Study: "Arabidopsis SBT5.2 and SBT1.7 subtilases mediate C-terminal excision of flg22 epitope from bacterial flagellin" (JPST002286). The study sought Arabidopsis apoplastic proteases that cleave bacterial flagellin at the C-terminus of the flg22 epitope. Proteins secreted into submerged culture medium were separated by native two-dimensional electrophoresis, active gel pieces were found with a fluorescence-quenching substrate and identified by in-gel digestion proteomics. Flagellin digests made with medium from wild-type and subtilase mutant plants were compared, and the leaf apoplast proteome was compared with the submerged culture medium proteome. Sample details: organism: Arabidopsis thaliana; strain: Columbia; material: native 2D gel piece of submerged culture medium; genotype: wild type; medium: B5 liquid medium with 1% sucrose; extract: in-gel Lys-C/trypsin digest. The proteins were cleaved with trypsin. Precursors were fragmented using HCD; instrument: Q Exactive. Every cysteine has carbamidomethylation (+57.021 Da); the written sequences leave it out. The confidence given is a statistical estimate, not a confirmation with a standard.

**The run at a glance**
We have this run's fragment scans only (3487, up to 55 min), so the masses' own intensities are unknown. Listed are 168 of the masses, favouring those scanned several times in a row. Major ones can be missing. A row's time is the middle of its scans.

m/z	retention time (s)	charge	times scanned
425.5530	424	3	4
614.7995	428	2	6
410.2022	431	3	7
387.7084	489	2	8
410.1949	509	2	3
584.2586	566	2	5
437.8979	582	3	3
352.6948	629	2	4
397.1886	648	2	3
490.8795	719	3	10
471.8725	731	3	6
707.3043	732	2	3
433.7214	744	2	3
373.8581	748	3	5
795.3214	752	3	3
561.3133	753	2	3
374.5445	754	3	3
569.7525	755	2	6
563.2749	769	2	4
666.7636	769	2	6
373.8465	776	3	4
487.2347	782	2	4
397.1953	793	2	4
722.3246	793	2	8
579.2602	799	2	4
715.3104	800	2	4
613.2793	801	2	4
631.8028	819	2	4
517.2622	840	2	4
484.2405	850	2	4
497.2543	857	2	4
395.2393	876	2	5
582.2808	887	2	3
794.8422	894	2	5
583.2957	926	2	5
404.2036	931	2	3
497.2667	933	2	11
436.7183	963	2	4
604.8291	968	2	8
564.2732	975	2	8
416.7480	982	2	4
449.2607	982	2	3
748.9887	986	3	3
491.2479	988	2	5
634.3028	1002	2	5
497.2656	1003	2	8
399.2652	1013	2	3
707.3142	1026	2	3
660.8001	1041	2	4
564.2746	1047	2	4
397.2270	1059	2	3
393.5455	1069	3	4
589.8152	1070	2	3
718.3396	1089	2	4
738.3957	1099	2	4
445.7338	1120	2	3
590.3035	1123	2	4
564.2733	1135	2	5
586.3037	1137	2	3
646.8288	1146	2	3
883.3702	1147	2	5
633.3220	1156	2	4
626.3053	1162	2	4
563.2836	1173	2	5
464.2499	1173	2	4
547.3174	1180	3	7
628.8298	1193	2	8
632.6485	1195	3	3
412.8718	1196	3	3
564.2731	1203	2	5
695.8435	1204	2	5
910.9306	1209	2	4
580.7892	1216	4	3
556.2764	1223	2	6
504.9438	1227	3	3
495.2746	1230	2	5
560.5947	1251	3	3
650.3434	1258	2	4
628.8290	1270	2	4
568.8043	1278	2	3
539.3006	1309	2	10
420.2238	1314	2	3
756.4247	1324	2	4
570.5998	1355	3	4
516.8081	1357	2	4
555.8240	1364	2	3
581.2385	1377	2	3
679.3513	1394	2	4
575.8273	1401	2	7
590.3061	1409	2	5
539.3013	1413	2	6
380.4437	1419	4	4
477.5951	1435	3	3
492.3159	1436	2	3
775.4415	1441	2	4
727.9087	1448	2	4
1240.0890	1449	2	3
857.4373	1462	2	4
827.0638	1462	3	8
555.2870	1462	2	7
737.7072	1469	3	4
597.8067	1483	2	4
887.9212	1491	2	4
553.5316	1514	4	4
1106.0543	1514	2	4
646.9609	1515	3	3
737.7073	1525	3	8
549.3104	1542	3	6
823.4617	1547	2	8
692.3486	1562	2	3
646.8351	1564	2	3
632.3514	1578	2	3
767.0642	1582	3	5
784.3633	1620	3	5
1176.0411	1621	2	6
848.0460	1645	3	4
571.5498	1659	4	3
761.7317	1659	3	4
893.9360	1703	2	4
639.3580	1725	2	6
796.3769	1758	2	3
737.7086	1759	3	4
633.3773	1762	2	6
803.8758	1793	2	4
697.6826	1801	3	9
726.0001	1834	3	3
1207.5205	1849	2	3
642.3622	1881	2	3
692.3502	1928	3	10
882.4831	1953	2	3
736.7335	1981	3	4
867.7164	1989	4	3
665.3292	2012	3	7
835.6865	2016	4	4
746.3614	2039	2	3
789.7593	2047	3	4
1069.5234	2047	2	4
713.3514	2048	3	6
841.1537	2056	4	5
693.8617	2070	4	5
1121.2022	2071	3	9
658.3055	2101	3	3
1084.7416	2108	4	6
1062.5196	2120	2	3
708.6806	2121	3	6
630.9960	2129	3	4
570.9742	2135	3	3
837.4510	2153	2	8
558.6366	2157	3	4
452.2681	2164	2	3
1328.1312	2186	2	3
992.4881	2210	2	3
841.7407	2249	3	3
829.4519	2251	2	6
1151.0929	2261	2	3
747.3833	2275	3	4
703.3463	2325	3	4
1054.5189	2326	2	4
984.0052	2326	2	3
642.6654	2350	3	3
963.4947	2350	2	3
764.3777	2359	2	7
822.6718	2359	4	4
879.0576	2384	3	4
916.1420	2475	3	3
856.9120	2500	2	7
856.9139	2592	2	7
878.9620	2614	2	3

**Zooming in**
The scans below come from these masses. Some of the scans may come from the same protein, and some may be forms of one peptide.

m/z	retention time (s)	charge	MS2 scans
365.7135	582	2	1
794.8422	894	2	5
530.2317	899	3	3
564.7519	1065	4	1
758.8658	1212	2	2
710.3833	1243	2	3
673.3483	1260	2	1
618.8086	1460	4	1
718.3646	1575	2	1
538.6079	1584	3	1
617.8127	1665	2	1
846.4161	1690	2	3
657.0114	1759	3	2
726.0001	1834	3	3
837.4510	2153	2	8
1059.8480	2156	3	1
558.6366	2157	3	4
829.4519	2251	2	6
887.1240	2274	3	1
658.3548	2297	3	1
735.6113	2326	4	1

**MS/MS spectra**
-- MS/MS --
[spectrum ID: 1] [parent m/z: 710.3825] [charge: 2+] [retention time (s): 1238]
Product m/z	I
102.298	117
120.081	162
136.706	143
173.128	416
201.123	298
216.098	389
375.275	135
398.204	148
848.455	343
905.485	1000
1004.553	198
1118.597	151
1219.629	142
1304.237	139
Possible peptides: {"TVTNVGPLNSVYR": "90%"}
Source protein: Subtilisin-like protease SBT3.6 (SBT3.6, Q8L7I2, Arabidopsis thaliana)
Peak assignments: 173.13 [a2], 201.12 [b2], 216.10 [TN internal], 398.20 [b4-18], 848.46 [y7], 905.49 [y8], 1004.55 [y9], 1118.60 [y10]

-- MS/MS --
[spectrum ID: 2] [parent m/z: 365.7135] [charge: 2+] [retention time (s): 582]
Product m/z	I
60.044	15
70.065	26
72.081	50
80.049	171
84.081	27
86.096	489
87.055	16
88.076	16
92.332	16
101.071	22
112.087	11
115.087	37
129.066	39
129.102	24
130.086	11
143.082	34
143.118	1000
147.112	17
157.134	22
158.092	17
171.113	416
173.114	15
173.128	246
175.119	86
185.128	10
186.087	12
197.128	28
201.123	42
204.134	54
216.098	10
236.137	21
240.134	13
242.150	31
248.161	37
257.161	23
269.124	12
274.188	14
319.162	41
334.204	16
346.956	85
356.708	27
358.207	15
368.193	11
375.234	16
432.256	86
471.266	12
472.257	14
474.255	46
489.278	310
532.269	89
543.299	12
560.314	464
Possible peptides: {"GLAGGTVR": "99%"}
Source protein: Subtilisin-like protease SBT3.6 (SBT3.6, Q8L7I2, Arabidopsis thaliana) (or a close relative)
Peak assignments: 72.08 [immonium V], 86.10 [immonium L/I], 101.07 [AG-28 internal], 112.09 [immonium R-17], 129.07 [AG internal], 143.12 [a2], 157.13 [LA-28 internal], 158.09 [y1-17], 171.11 [b2], 173.13 [TV-28 internal], 175.12 [y1], 185.13 [LA internal], 186.09 [AGG internal], 201.12 [TV internal], 216.10 [GGT internal], 236.14 [y5-18^2+], 242.15 [b3], 257.16 [y2-17], 274.19 [y2], 356.71 [p-18^2+], 358.21 [y3-17], 375.23 [y3], 432.26 [y4], 471.27 [y5-18], 489.28 [y5], 560.31 [y6]

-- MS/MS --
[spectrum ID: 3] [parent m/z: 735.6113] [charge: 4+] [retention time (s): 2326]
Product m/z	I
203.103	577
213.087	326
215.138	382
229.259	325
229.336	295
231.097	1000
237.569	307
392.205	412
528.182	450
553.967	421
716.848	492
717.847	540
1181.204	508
Possible peptides: {"ETVLRDFM(ox)LRGENLQYWANGWLPD": "55%"}
Source protein: Glycosyl transferase, group 2 family protein (PSPTO_1946, Q884Z0, Pseudomonas syringae), if the peptide is right
Peak assignments: 203.10 [a2], 213.09 [b2-18], 231.10 [b2]

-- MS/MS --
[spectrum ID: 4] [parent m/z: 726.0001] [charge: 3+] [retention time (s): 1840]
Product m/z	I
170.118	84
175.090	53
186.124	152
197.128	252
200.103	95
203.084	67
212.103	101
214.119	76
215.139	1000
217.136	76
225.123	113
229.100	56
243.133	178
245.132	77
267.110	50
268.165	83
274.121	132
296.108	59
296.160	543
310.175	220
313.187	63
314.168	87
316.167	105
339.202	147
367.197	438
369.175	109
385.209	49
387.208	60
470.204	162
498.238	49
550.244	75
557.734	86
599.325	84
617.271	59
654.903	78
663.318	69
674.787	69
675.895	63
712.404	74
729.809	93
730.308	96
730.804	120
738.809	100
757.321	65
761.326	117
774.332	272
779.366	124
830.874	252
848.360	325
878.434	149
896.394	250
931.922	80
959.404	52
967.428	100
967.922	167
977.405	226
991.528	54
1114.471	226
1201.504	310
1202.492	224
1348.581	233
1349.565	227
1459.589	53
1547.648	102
Possible peptides: {"EIAAMLAQFSHESGSFCYK": "99%"}
Source protein: Endochitinase At2g43620 (At2g43620, O22841, Arabidopsis thaliana) (or a close relative)
Peak assignments: 175.09 [AM-28 internal], 200.10 [AQ internal], 203.08 [AM internal], 215.14 [a2], 217.14 [ML-28 internal], 225.12 [b2-18], 243.13 [b2], 245.13 [ML internal], 267.11 [HE internal], 274.12 [AAM internal], 296.16 [b3-18], 310.18 [y2], 313.19 [LAQ internal], 314.17 [b3], 316.17 [AML internal], 367.20 [b4-18], 385.21 [b4], 387.21 [IAAM internal], 470.20 [y3], 498.24 [b5-18], 557.73 [y9^2+], 617.27 [y4], 674.79 [y11^2+], 729.81 [y12-18^2+], 730.31 [y12-17^2+], 730.80 [y12-17^2+ isotope], 738.81 [y12^2+], 761.33 [y6], 774.33 [y13^2+], 830.87 [y14^2+], 848.36 [y7], 896.39 [y15^2+], 931.92 [y16^2+], 959.40 [y8-18], 967.43 [y17^2+], 967.92 [y17^2+ isotope], 977.41 [y8], 1114.47 [y9], 1201.50 [y10], 1348.58 [y11], 1459.59 [y12-17], 1547.65 [y13]

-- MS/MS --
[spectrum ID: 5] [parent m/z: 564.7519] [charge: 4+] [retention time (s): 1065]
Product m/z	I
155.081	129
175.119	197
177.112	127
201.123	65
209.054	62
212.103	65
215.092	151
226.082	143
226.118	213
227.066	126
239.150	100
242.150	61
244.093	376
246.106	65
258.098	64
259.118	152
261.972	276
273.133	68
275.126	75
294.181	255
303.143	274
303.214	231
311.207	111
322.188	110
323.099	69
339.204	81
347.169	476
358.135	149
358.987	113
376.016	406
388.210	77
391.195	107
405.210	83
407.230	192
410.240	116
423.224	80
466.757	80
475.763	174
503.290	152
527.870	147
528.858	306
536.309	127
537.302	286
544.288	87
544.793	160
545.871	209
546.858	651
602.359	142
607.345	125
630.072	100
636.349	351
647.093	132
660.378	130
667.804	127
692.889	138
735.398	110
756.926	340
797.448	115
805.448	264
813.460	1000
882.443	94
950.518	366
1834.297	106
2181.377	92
Possible peptides: not identified
A peptide near this m/z would explain some peaks: SGTM(ox)QALEFK/2 at m/z 564.27, with 246.11 [b3], 294.18 [y2], 423.22 [y3], 536.31 [y4], 607.35 [y5], 882.44 [y7]

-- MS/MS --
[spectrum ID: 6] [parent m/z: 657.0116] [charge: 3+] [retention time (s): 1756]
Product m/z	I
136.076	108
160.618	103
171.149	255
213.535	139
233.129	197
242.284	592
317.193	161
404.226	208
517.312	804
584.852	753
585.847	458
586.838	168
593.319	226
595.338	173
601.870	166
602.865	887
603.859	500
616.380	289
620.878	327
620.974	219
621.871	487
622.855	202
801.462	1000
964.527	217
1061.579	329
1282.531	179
Possible peptides: {"VVLCFTTSPYGGAVLSAAR": "90%"}
Source protein: Subtilisin-like protease SBT3.6 (SBT3.6, Q8L7I2, Arabidopsis thaliana)
Peak assignments: 136.08 [immonium Y], 171.15 [a2], 317.19 [y3], 404.23 [y4], 517.31 [y5], 616.38 [y6], 801.46 [y9], 964.53 [y10], 1061.58 [y11]

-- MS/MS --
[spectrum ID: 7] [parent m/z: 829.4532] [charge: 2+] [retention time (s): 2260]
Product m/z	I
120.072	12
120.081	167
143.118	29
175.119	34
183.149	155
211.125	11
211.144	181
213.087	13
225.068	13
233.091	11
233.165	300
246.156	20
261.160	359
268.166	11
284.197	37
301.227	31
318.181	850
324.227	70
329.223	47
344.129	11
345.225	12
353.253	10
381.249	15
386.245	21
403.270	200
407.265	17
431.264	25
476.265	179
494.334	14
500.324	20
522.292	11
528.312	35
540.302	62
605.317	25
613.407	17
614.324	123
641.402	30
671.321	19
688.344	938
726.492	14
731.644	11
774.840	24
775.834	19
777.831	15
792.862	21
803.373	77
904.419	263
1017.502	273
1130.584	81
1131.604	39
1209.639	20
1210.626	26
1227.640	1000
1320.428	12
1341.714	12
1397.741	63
Possible peptides: {"FLGLPLLTDPDMVAR": "99%"}
Source protein: Endochitinase At2g43620 (At2g43620, O22841, Arabidopsis thaliana)
Peak assignments: 120.08 [immonium F], 175.12 [y1], 183.15 [LP-28 internal], 211.14 [LP internal], 213.09 [DP internal], 233.17 [a2], 246.16 [y2], 261.16 [b2], 268.17 [GLP internal], 284.20 [LGL internal], 318.18 [b3], 324.23 [LPL internal], 344.13 [PDM internal], 345.23 [y3], 381.25 [LGLP internal], 403.27 [a4], 431.26 [b4], 476.27 [y4], 540.30 [PLLTD internal], 605.32 [y11-18^2+], 613.41 [a6], 614.32 [y11^2+], 641.40 [b6], 671.32 [y6-17], 688.34 [y6], 803.37 [y7], 904.42 [y8], 1017.50 [y9], 1130.58 [y10], 1209.64 [y11-18], 1227.64 [y11], 1397.74 [y13]

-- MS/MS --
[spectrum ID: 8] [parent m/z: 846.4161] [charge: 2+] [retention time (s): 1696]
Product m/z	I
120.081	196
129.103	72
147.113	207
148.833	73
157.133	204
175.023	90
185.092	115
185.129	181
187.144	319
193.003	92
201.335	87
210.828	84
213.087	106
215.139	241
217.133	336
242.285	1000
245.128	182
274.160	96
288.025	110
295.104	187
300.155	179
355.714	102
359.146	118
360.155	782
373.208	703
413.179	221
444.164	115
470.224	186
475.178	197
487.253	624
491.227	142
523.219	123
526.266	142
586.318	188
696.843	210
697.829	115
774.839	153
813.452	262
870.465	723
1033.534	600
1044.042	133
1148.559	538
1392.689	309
Possible peptides: {"LADPFDYGGGLVNPEK": "99%"}
Source protein: Subtilisin-like protease SBT3.6 (SBT3.6, Q8L7I2, Arabidopsis thaliana) (or a close relative)
Peak assignments: 120.08 [immonium F], 129.10 [y1-18], 147.11 [y1], 157.13 [a2], 185.09 [DP-28 internal], 185.13 [b2], 213.09 [DP internal], 217.13 [PF-28 internal], 245.13 [PF internal], 300.16 [b3], 360.16 [DPF internal], 373.21 [y3], 470.22 [y4-17], 487.25 [y4], 523.22 [PFDY internal], 526.27 [b5-18], 586.32 [y5], 696.84 [y13^2+], 813.45 [y8], 870.47 [y9], 1033.53 [y10], 1148.56 [y11], 1392.69 [y13]

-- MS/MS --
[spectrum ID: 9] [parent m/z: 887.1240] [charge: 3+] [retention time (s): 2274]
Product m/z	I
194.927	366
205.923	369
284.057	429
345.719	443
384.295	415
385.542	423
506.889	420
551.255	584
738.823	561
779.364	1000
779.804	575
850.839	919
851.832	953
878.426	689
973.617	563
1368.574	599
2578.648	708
Possible peptides: {"SDVYSFGVVM(ox)LELLTGRKPFDGGR": "60%"}
Source protein: Protein STRUBBELIG-RECEPTOR FAMILY 6-like (LOC104243065, A0A1U7Y040, Nicotiana sylvestris), if the peptide is right
Peak assignments: 551.26 [y5]

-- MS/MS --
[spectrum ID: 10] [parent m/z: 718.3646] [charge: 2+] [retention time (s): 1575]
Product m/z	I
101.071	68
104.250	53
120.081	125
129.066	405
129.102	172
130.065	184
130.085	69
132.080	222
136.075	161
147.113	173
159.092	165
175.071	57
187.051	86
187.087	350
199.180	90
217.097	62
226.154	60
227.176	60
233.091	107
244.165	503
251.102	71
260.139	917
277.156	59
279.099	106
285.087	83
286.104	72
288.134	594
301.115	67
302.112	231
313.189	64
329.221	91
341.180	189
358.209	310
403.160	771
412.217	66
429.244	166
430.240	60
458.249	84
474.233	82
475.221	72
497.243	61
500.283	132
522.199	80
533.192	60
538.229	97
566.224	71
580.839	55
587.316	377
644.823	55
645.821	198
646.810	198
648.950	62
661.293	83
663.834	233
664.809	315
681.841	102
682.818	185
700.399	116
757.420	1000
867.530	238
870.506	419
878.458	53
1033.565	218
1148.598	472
Possible peptides: {"TWDYLGLSAANPK": "99%"}
Source protein: Subtilisin-like protease SBT3.6 (SBT3.6, Q8L7I2, Arabidopsis thaliana)
Peak assignments: 129.10 [y1-18], 130.09 [y1-17], 136.08 [immonium Y], 147.11 [y1], 159.09 [immonium W], 226.15 [y2-18], 244.17 [y2], 251.10 [DY-28 internal], 260.14 [a2], 277.16 [YL internal], 279.10 [DY internal], 288.13 [b2], 302.11 [WD internal], 341.18 [y3-17], 358.21 [y3], 403.16 [b3], 412.22 [y4-17], 429.24 [y4], 500.28 [y5], 538.23 [a4], 566.22 [b4], 587.32 [y6], 661.29 [b5-18], 700.40 [y7], 757.42 [y8], 870.51 [y9], 1033.57 [y10], 1148.60 [y11]

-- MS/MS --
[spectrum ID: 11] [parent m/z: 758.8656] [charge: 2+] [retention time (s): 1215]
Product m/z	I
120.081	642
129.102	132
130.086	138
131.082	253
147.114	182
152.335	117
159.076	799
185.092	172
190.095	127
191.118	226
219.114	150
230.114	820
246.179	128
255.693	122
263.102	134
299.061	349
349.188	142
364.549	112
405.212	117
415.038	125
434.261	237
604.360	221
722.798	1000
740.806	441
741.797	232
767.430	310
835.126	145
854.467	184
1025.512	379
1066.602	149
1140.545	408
Possible peptides: {"SAAFDGNSYGISTVK": "99%"}
Source protein: Glycerophosphodiester phosphodiesterase GDPDL4 (GDPDL4, Q9FJ62, Arabidopsis thaliana)
Peak assignments: 120.08 [immonium F], 129.10 [y1-18], 130.09 [y1-17], 131.08 [a2], 147.11 [y1], 159.08 [b2], 191.12 [AF-28 internal], 219.11 [AF internal], 230.11 [b3], 246.18 [y2], 263.10 [FD internal], 434.26 [y4], 604.36 [y6], 767.43 [y7], 854.47 [y8], 1025.51 [y10], 1140.55 [y11]

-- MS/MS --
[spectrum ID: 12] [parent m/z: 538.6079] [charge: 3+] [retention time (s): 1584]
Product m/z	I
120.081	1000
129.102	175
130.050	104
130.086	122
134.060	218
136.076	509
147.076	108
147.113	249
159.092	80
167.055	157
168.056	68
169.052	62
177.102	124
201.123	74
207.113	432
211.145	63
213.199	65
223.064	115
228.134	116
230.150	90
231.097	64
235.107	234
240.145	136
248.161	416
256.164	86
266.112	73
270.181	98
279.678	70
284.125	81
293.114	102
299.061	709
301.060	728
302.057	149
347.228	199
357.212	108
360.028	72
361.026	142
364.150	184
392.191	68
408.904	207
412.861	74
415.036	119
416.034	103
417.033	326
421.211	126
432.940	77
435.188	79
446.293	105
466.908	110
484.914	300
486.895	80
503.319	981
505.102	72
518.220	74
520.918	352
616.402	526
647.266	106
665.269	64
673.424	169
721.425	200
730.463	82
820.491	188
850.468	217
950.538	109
Possible peptides: {"AYEATEEGFLGVVTK": "99%"}
Source protein: Probable protein phosphatase 2C 46 (PP2C46, Q9SD12, Arabidopsis thaliana)
Peak assignments: 120.08 [immonium F], 129.10 [y1-18], 130.09 [y1-17], 136.08 [immonium Y], 147.11 [y1], 201.12 [VT internal], 207.11 [a2], 230.15 [y2-18], 231.10 [TE internal], 235.11 [b2], 248.16 [y2], 256.16 [GVV internal], 270.18 [LGV internal], 293.11 [YE internal], 347.23 [y3], 357.21 [GVVT internal], 364.15 [b3], 435.19 [b4], 446.29 [y4], 503.32 [y5], 518.22 [b5-18], 616.40 [y6], 647.27 [b6-18], 820.49 [y8]

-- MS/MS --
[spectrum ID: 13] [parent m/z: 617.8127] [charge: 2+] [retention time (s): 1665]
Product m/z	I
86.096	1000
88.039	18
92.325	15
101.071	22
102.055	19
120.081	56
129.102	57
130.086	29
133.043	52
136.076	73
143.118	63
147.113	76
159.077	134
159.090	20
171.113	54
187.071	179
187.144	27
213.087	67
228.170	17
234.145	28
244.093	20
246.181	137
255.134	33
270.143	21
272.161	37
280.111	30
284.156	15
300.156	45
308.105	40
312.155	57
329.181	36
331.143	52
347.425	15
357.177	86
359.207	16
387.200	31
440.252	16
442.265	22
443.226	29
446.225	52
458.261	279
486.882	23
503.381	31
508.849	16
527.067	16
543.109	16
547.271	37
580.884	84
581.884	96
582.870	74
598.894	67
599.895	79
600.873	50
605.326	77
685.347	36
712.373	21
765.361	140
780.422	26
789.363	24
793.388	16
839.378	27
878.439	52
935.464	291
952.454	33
Possible peptides: {"DAIGLCFPDVK": "99%"}
Source protein: Glycerophosphodiester phosphodiesterase GDPDL4 (GDPDL4, Q9FJ62, Arabidopsis thaliana)
Peak assignments: 86.10 [immonium L/I], 88.04 [a1], 120.08 [immonium F], 129.10 [y1-18], 130.09 [y1-17], 133.04 [immonium C(cam)], 143.12 [IG-28 internal], 147.11 [y1], 159.08 [a2], 171.11 [IG internal], 187.07 [b2], 213.09 [PD internal], 228.17 [y2-18], 246.18 [y2], 272.16 [a3], 280.11 [CF-28 internal], 300.16 [b3], 308.11 [CF internal], 312.16 [PDV internal], 329.18 [a4], 331.14 [GLC internal], 357.18 [b4], 440.25 [y4-18], 458.26 [y4], 605.33 [y5], 765.36 [y6], 878.44 [y7], 935.46 [y8]

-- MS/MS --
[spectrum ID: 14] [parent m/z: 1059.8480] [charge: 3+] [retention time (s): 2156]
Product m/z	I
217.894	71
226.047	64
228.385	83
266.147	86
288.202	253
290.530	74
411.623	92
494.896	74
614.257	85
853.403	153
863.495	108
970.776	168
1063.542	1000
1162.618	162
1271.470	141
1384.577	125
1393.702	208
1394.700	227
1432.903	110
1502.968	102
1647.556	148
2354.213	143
Possible peptides: {"AMDEAMHDGVDVLSISLGSSVPLYGETDIR": "60%"}
Source protein: Subtilisin-like protease SBT3.6 (SBT3.6, Q8L7I2, Arabidopsis thaliana), if the peptide is right
Peak assignments: 288.20 [y2], 853.40 [y7], 1063.54 [y9], 1162.62 [y10], 1384.58 [b13], 1393.70 [y13], 1394.70 [y13 isotope]

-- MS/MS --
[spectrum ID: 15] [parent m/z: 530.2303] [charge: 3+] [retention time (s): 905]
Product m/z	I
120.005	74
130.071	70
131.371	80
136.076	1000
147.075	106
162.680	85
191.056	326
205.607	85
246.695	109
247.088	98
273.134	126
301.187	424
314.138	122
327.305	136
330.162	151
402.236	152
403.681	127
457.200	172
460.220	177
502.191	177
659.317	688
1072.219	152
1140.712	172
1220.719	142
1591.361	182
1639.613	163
Possible peptides: {"YCSPSTAYPCTPGK": "60%"}
Source protein: Endochitinase At2g43620 (At2g43620, O22841, Arabidopsis thaliana), if the peptide is right
Peak assignments: 136.08 [immonium Y], 301.19 [y3], 330.16 [y6^2+], 402.24 [y4], 659.32 [y6]

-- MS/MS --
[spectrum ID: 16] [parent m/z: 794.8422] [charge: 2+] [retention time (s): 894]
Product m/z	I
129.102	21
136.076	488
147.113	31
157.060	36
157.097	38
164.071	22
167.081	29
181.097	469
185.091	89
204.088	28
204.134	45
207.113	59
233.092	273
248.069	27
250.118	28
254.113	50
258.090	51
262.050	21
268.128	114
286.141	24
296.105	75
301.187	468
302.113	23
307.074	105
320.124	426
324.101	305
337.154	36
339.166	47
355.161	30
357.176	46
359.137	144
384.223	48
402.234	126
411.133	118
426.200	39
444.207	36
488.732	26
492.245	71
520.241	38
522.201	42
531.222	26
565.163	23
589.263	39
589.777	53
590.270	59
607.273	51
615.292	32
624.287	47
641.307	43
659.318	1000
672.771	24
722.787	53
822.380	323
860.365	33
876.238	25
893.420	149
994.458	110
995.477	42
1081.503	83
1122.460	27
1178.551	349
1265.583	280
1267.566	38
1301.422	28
Possible peptides: {"YCSPSTAYPCTPGK": "99%"}
Source protein: Endochitinase At2g43620 (At2g43620, O22841, Arabidopsis thaliana)
Peak assignments: 129.10 [y1-18], 136.08 [immonium Y], 147.11 [y1], 157.10 [SP-28 internal], 167.08 [SP-18 internal], 185.09 [SP internal], 204.13 [y2], 248.07 [CS internal], 258.09 [PC internal], 268.13 [PST-18 internal], 286.14 [PST internal], 296.11 [a2], 301.19 [y3], 324.10 [b2], 357.18 [PSTA internal], 359.14 [PCT internal], 384.22 [y4-18], 402.23 [y4], 411.13 [b3], 488.73 [y9-18^2+], 520.24 [PSTAY internal], 522.20 [YPCT internal], 589.78 [y11^2+], 624.29 [y12-18^2+], 641.31 [y6-18], 659.32 [y6], 822.38 [y7], 893.42 [y8], 994.46 [y9], 1081.50 [y10], 1178.55 [y11], 1265.58 [y12]

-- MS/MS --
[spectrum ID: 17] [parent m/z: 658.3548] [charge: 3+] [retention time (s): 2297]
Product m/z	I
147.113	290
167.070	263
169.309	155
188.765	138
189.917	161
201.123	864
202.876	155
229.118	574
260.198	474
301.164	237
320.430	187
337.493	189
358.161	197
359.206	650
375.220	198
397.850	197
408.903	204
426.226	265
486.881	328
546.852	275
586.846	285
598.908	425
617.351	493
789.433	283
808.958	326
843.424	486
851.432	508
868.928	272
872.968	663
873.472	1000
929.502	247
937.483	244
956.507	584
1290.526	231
Possible peptides: {"VEETIRDILDTAIEDIK": "99%"}
Source protein: Glycerophosphodiester phosphodiesterase GDPDL4 (GDPDL4, Q9FJ62, Arabidopsis thaliana)
Peak assignments: 147.11 [y1], 201.12 [a2], 229.12 [b2], 260.20 [y2], 358.16 [b3], 375.22 [y3], 617.35 [y5], 789.43 [y7], 843.42 [b7], 872.97 [y15^2+], 873.47 [y15^2+ isotope], 937.48 [y16^2+], 956.51 [b8]

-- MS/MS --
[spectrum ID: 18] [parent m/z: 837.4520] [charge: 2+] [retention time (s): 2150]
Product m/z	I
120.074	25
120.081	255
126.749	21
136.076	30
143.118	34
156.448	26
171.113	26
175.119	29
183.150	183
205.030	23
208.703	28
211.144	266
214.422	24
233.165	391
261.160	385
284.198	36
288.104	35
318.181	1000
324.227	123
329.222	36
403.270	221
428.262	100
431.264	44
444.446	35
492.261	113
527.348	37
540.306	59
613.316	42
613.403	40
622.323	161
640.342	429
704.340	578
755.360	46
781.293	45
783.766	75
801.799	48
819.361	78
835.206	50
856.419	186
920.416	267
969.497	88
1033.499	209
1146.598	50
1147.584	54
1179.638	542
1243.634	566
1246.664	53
Compared with scan 7, the neutral mass is about 16.00 Da heavier. Recurring here: that scan's b2, b3, b4 and y1. Moved by the same mass: that scan's y4 to 492.26, y6 to 704.34, y7 to 819.36, y8 to 920.42, y9 to 1033.50.
Possible peptides: {"FLGLPLLTDPDM(ox)VAR": "99%"}
Source protein: Endochitinase At2g43620 (At2g43620, O22841, Arabidopsis thaliana)
Peak assignments: 120.08 [immonium F], 143.12 [LG-28 internal], 171.11 [LG internal], 175.12 [y1], 183.15 [LP-28 internal], 211.14 [LP internal], 233.17 [a2], 261.16 [b2], 284.20 [LGL internal], 318.18 [b3], 324.23 [LPL internal], 403.27 [a4], 428.26 [y4-64], 431.26 [b4], 492.26 [y4], 540.31 [PLLTD internal], 613.32 [y11-18^2+], 622.32 [y11^2+], 640.34 [y6-64], 704.34 [y6], 819.36 [y7], 856.42 [y8-64], 920.42 [y8], 969.50 [y9-64], 1033.50 [y9], 1179.64 [y11-64], 1243.63 [y11]

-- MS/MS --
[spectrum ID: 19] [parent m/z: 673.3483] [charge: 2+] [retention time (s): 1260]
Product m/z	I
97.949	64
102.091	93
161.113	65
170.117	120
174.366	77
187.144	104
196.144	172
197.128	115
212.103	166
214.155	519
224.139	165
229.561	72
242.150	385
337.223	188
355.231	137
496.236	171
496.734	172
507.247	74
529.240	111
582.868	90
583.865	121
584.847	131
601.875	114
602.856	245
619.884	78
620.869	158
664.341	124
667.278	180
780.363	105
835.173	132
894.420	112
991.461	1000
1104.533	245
Possible peptides: {"QILPNLCASSSR": "99%"}
Source protein: GDSL esterase/lipase At1g28660 (At1g28660, Q9FPE4, Arabidopsis thaliana)
Peak assignments: 212.10 [PN internal], 214.16 [a2], 224.14 [b2-18], 242.15 [b2], 337.22 [b3-18], 355.23 [b3], 496.24 [y9^2+], 496.73 [y9^2+ isotope], 507.25 [y5], 664.34 [p-18^2+], 667.28 [y6], 780.36 [y7], 894.42 [y8], 991.46 [y9], 1104.53 [y10]

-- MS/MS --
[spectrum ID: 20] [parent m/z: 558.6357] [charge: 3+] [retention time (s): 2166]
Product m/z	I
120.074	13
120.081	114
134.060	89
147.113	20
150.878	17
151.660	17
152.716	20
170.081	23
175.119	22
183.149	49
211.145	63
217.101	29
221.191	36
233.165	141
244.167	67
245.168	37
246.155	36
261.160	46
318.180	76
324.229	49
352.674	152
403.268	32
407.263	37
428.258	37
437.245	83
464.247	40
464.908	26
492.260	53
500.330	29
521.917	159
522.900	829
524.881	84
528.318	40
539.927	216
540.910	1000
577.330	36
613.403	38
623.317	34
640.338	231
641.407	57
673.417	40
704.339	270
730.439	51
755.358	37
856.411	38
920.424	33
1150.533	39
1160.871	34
The same neutral mass as scan 18, at another charge and at about the same time. The peaks in common include scan 18's b2, b3, y1, y4 and y6.
Possible peptides: {"FLGLPLLTDPDM(ox)VAR": "99%"}
Source protein: Endochitinase At2g43620 (At2g43620, O22841, Arabidopsis thaliana)
Peak assignments: 120.08 [immonium F], 175.12 [y1], 233.17 [a2], 246.16 [y2], 261.16 [b2], 318.18 [b3], 324.23 [LPL internal], 352.67 [y6^2+], 492.26 [y4], 528.32 [b5], 613.40 [a6], 640.34 [y6-64], 641.41 [b6], 704.34 [y6], 856.41 [y8-64]

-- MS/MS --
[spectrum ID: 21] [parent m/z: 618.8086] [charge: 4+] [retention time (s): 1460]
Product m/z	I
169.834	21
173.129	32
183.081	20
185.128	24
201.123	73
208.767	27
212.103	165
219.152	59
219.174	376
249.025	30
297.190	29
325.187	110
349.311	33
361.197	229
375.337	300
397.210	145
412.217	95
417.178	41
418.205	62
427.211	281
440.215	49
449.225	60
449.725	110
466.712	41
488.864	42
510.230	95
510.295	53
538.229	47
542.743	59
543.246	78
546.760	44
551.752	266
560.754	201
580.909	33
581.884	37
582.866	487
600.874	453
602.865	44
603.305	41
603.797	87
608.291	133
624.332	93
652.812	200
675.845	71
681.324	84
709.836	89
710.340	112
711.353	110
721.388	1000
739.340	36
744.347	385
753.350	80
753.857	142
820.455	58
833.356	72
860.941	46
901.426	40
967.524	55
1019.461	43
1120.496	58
Possible peptides: {"DLDGHGTHVSTIAGGSFVPNISYK": "99%"}
Source protein: Subtilisin-like protease SBT3.6 (SBT3.6, Q8L7I2, Arabidopsis thaliana)
Peak assignments: 185.13 [IA internal], 201.12 [a2], 212.10 [PN internal], 325.19 [PNI internal], 361.20 [y6^2+], 397.21 [y3], 412.22 [PNIS internal], 417.18 [b8^2+], 466.71 [b9^2+], 510.23 [b10^2+], 510.30 [y4], 538.23 [b5], 551.75 [b11-18^2+], 560.75 [b11^2+], 608.29 [b12-18^2+], 624.33 [y5], 652.81 [b13^2+], 681.32 [b14^2+], 709.84 [b15^2+], 710.34 [b15^2+ isotope], 721.39 [y6], 744.35 [b16-18^2+], 753.35 [b16^2+], 753.86 [b16^2+ isotope], 820.46 [y7], 833.36 [b8], 967.52 [y8], 1019.46 [b10], 1120.50 [b11]

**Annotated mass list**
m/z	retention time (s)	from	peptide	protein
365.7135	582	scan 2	GLAGGTVR	SBT3.6 (or a close relative)
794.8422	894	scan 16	YCSPSTAYPCTPGK	At2g43620
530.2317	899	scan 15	YCSPSTAYPCTPGK (uncertain)	At2g43620, if the peptide is right
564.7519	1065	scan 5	unknown	-
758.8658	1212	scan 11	SAAFDGNSYGISTVK	GDPDL4
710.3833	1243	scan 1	TVTNVGPLNSVYR	SBT3.6
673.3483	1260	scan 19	QILPNLCASSSR	At1g28660
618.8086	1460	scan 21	DLDGHGTHVSTIAGGSFVPNISYK	SBT3.6
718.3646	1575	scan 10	TWDYLGLSAANPK	SBT3.6
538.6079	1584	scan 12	AYEATEEGFLGVVTK	PP2C46
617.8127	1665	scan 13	DAIGLCFPDVK	GDPDL4
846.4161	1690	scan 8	LADPFDYGGGLVNPEK	SBT3.6 (or a close relative)
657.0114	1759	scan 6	VVLCFTTSPYGGAVLSAAR	SBT3.6
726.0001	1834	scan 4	EIAAMLAQFSHESGSFCYK	At2g43620 (or a close relative)
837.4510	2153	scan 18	FLGLPLLTDPDM(ox)VAR	At2g43620
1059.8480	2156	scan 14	AMDEAMHDGVDVLSISLGSSVPLYGETDIR (uncertain)	SBT3.6, if the peptide is right
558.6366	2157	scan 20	FLGLPLLTDPDM(ox)VAR	At2g43620
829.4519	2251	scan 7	FLGLPLLTDPDMVAR	At2g43620
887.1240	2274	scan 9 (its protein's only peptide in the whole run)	SDVYSFGVVM(ox)LELLTGRKPFDGGR (uncertain)	Protein STRUBBELIG-RECEPTOR FAMILY 6-like (A0A1U7Y040), if the peptide is right (rests on one peptide)
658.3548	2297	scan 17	VEETIRDILDTAIEDIK	GDPDL4
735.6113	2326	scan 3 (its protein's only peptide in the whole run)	ETVLRDFM(ox)LRGENLQYWANGWLPD (uncertain)	Glycosyl transferase, group 2 family protein (Q884Z0), if the peptide is right (rests on one peptide)

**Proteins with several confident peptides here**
- Scans 1, 2, 6, 8, 10 and 21: 6 peptides of Subtilisin-like protease SBT3.6 (SBT3.6, Q8L7I2, Arabidopsis thaliana). These scans cover residues 117-129, 218-249, 421-439, 608-623 and 691-703 of its 778 residues. 2 of the peptides could also come from a close relative. Scan 14 may belong here too.
- Scans 4, 7, 16, 18 and 20: 3 peptides of Endochitinase At2g43620 (At2g43620, O22841, Arabidopsis thaliana). These scans cover residues 139-157, 165-178 and 200-214 of its 283 residues. 1 of the peptides could also come from a close relative. Scan 15 may belong here too.
- Scans 11, 13 and 17: 3 peptides of Glycerophosphodiester phosphodiesterase GDPDL4 (GDPDL4, Q9FJ62, Arabidopsis thaliana). These scans cover residues 92-102, 153-167 and 566-582 of its 766 residues.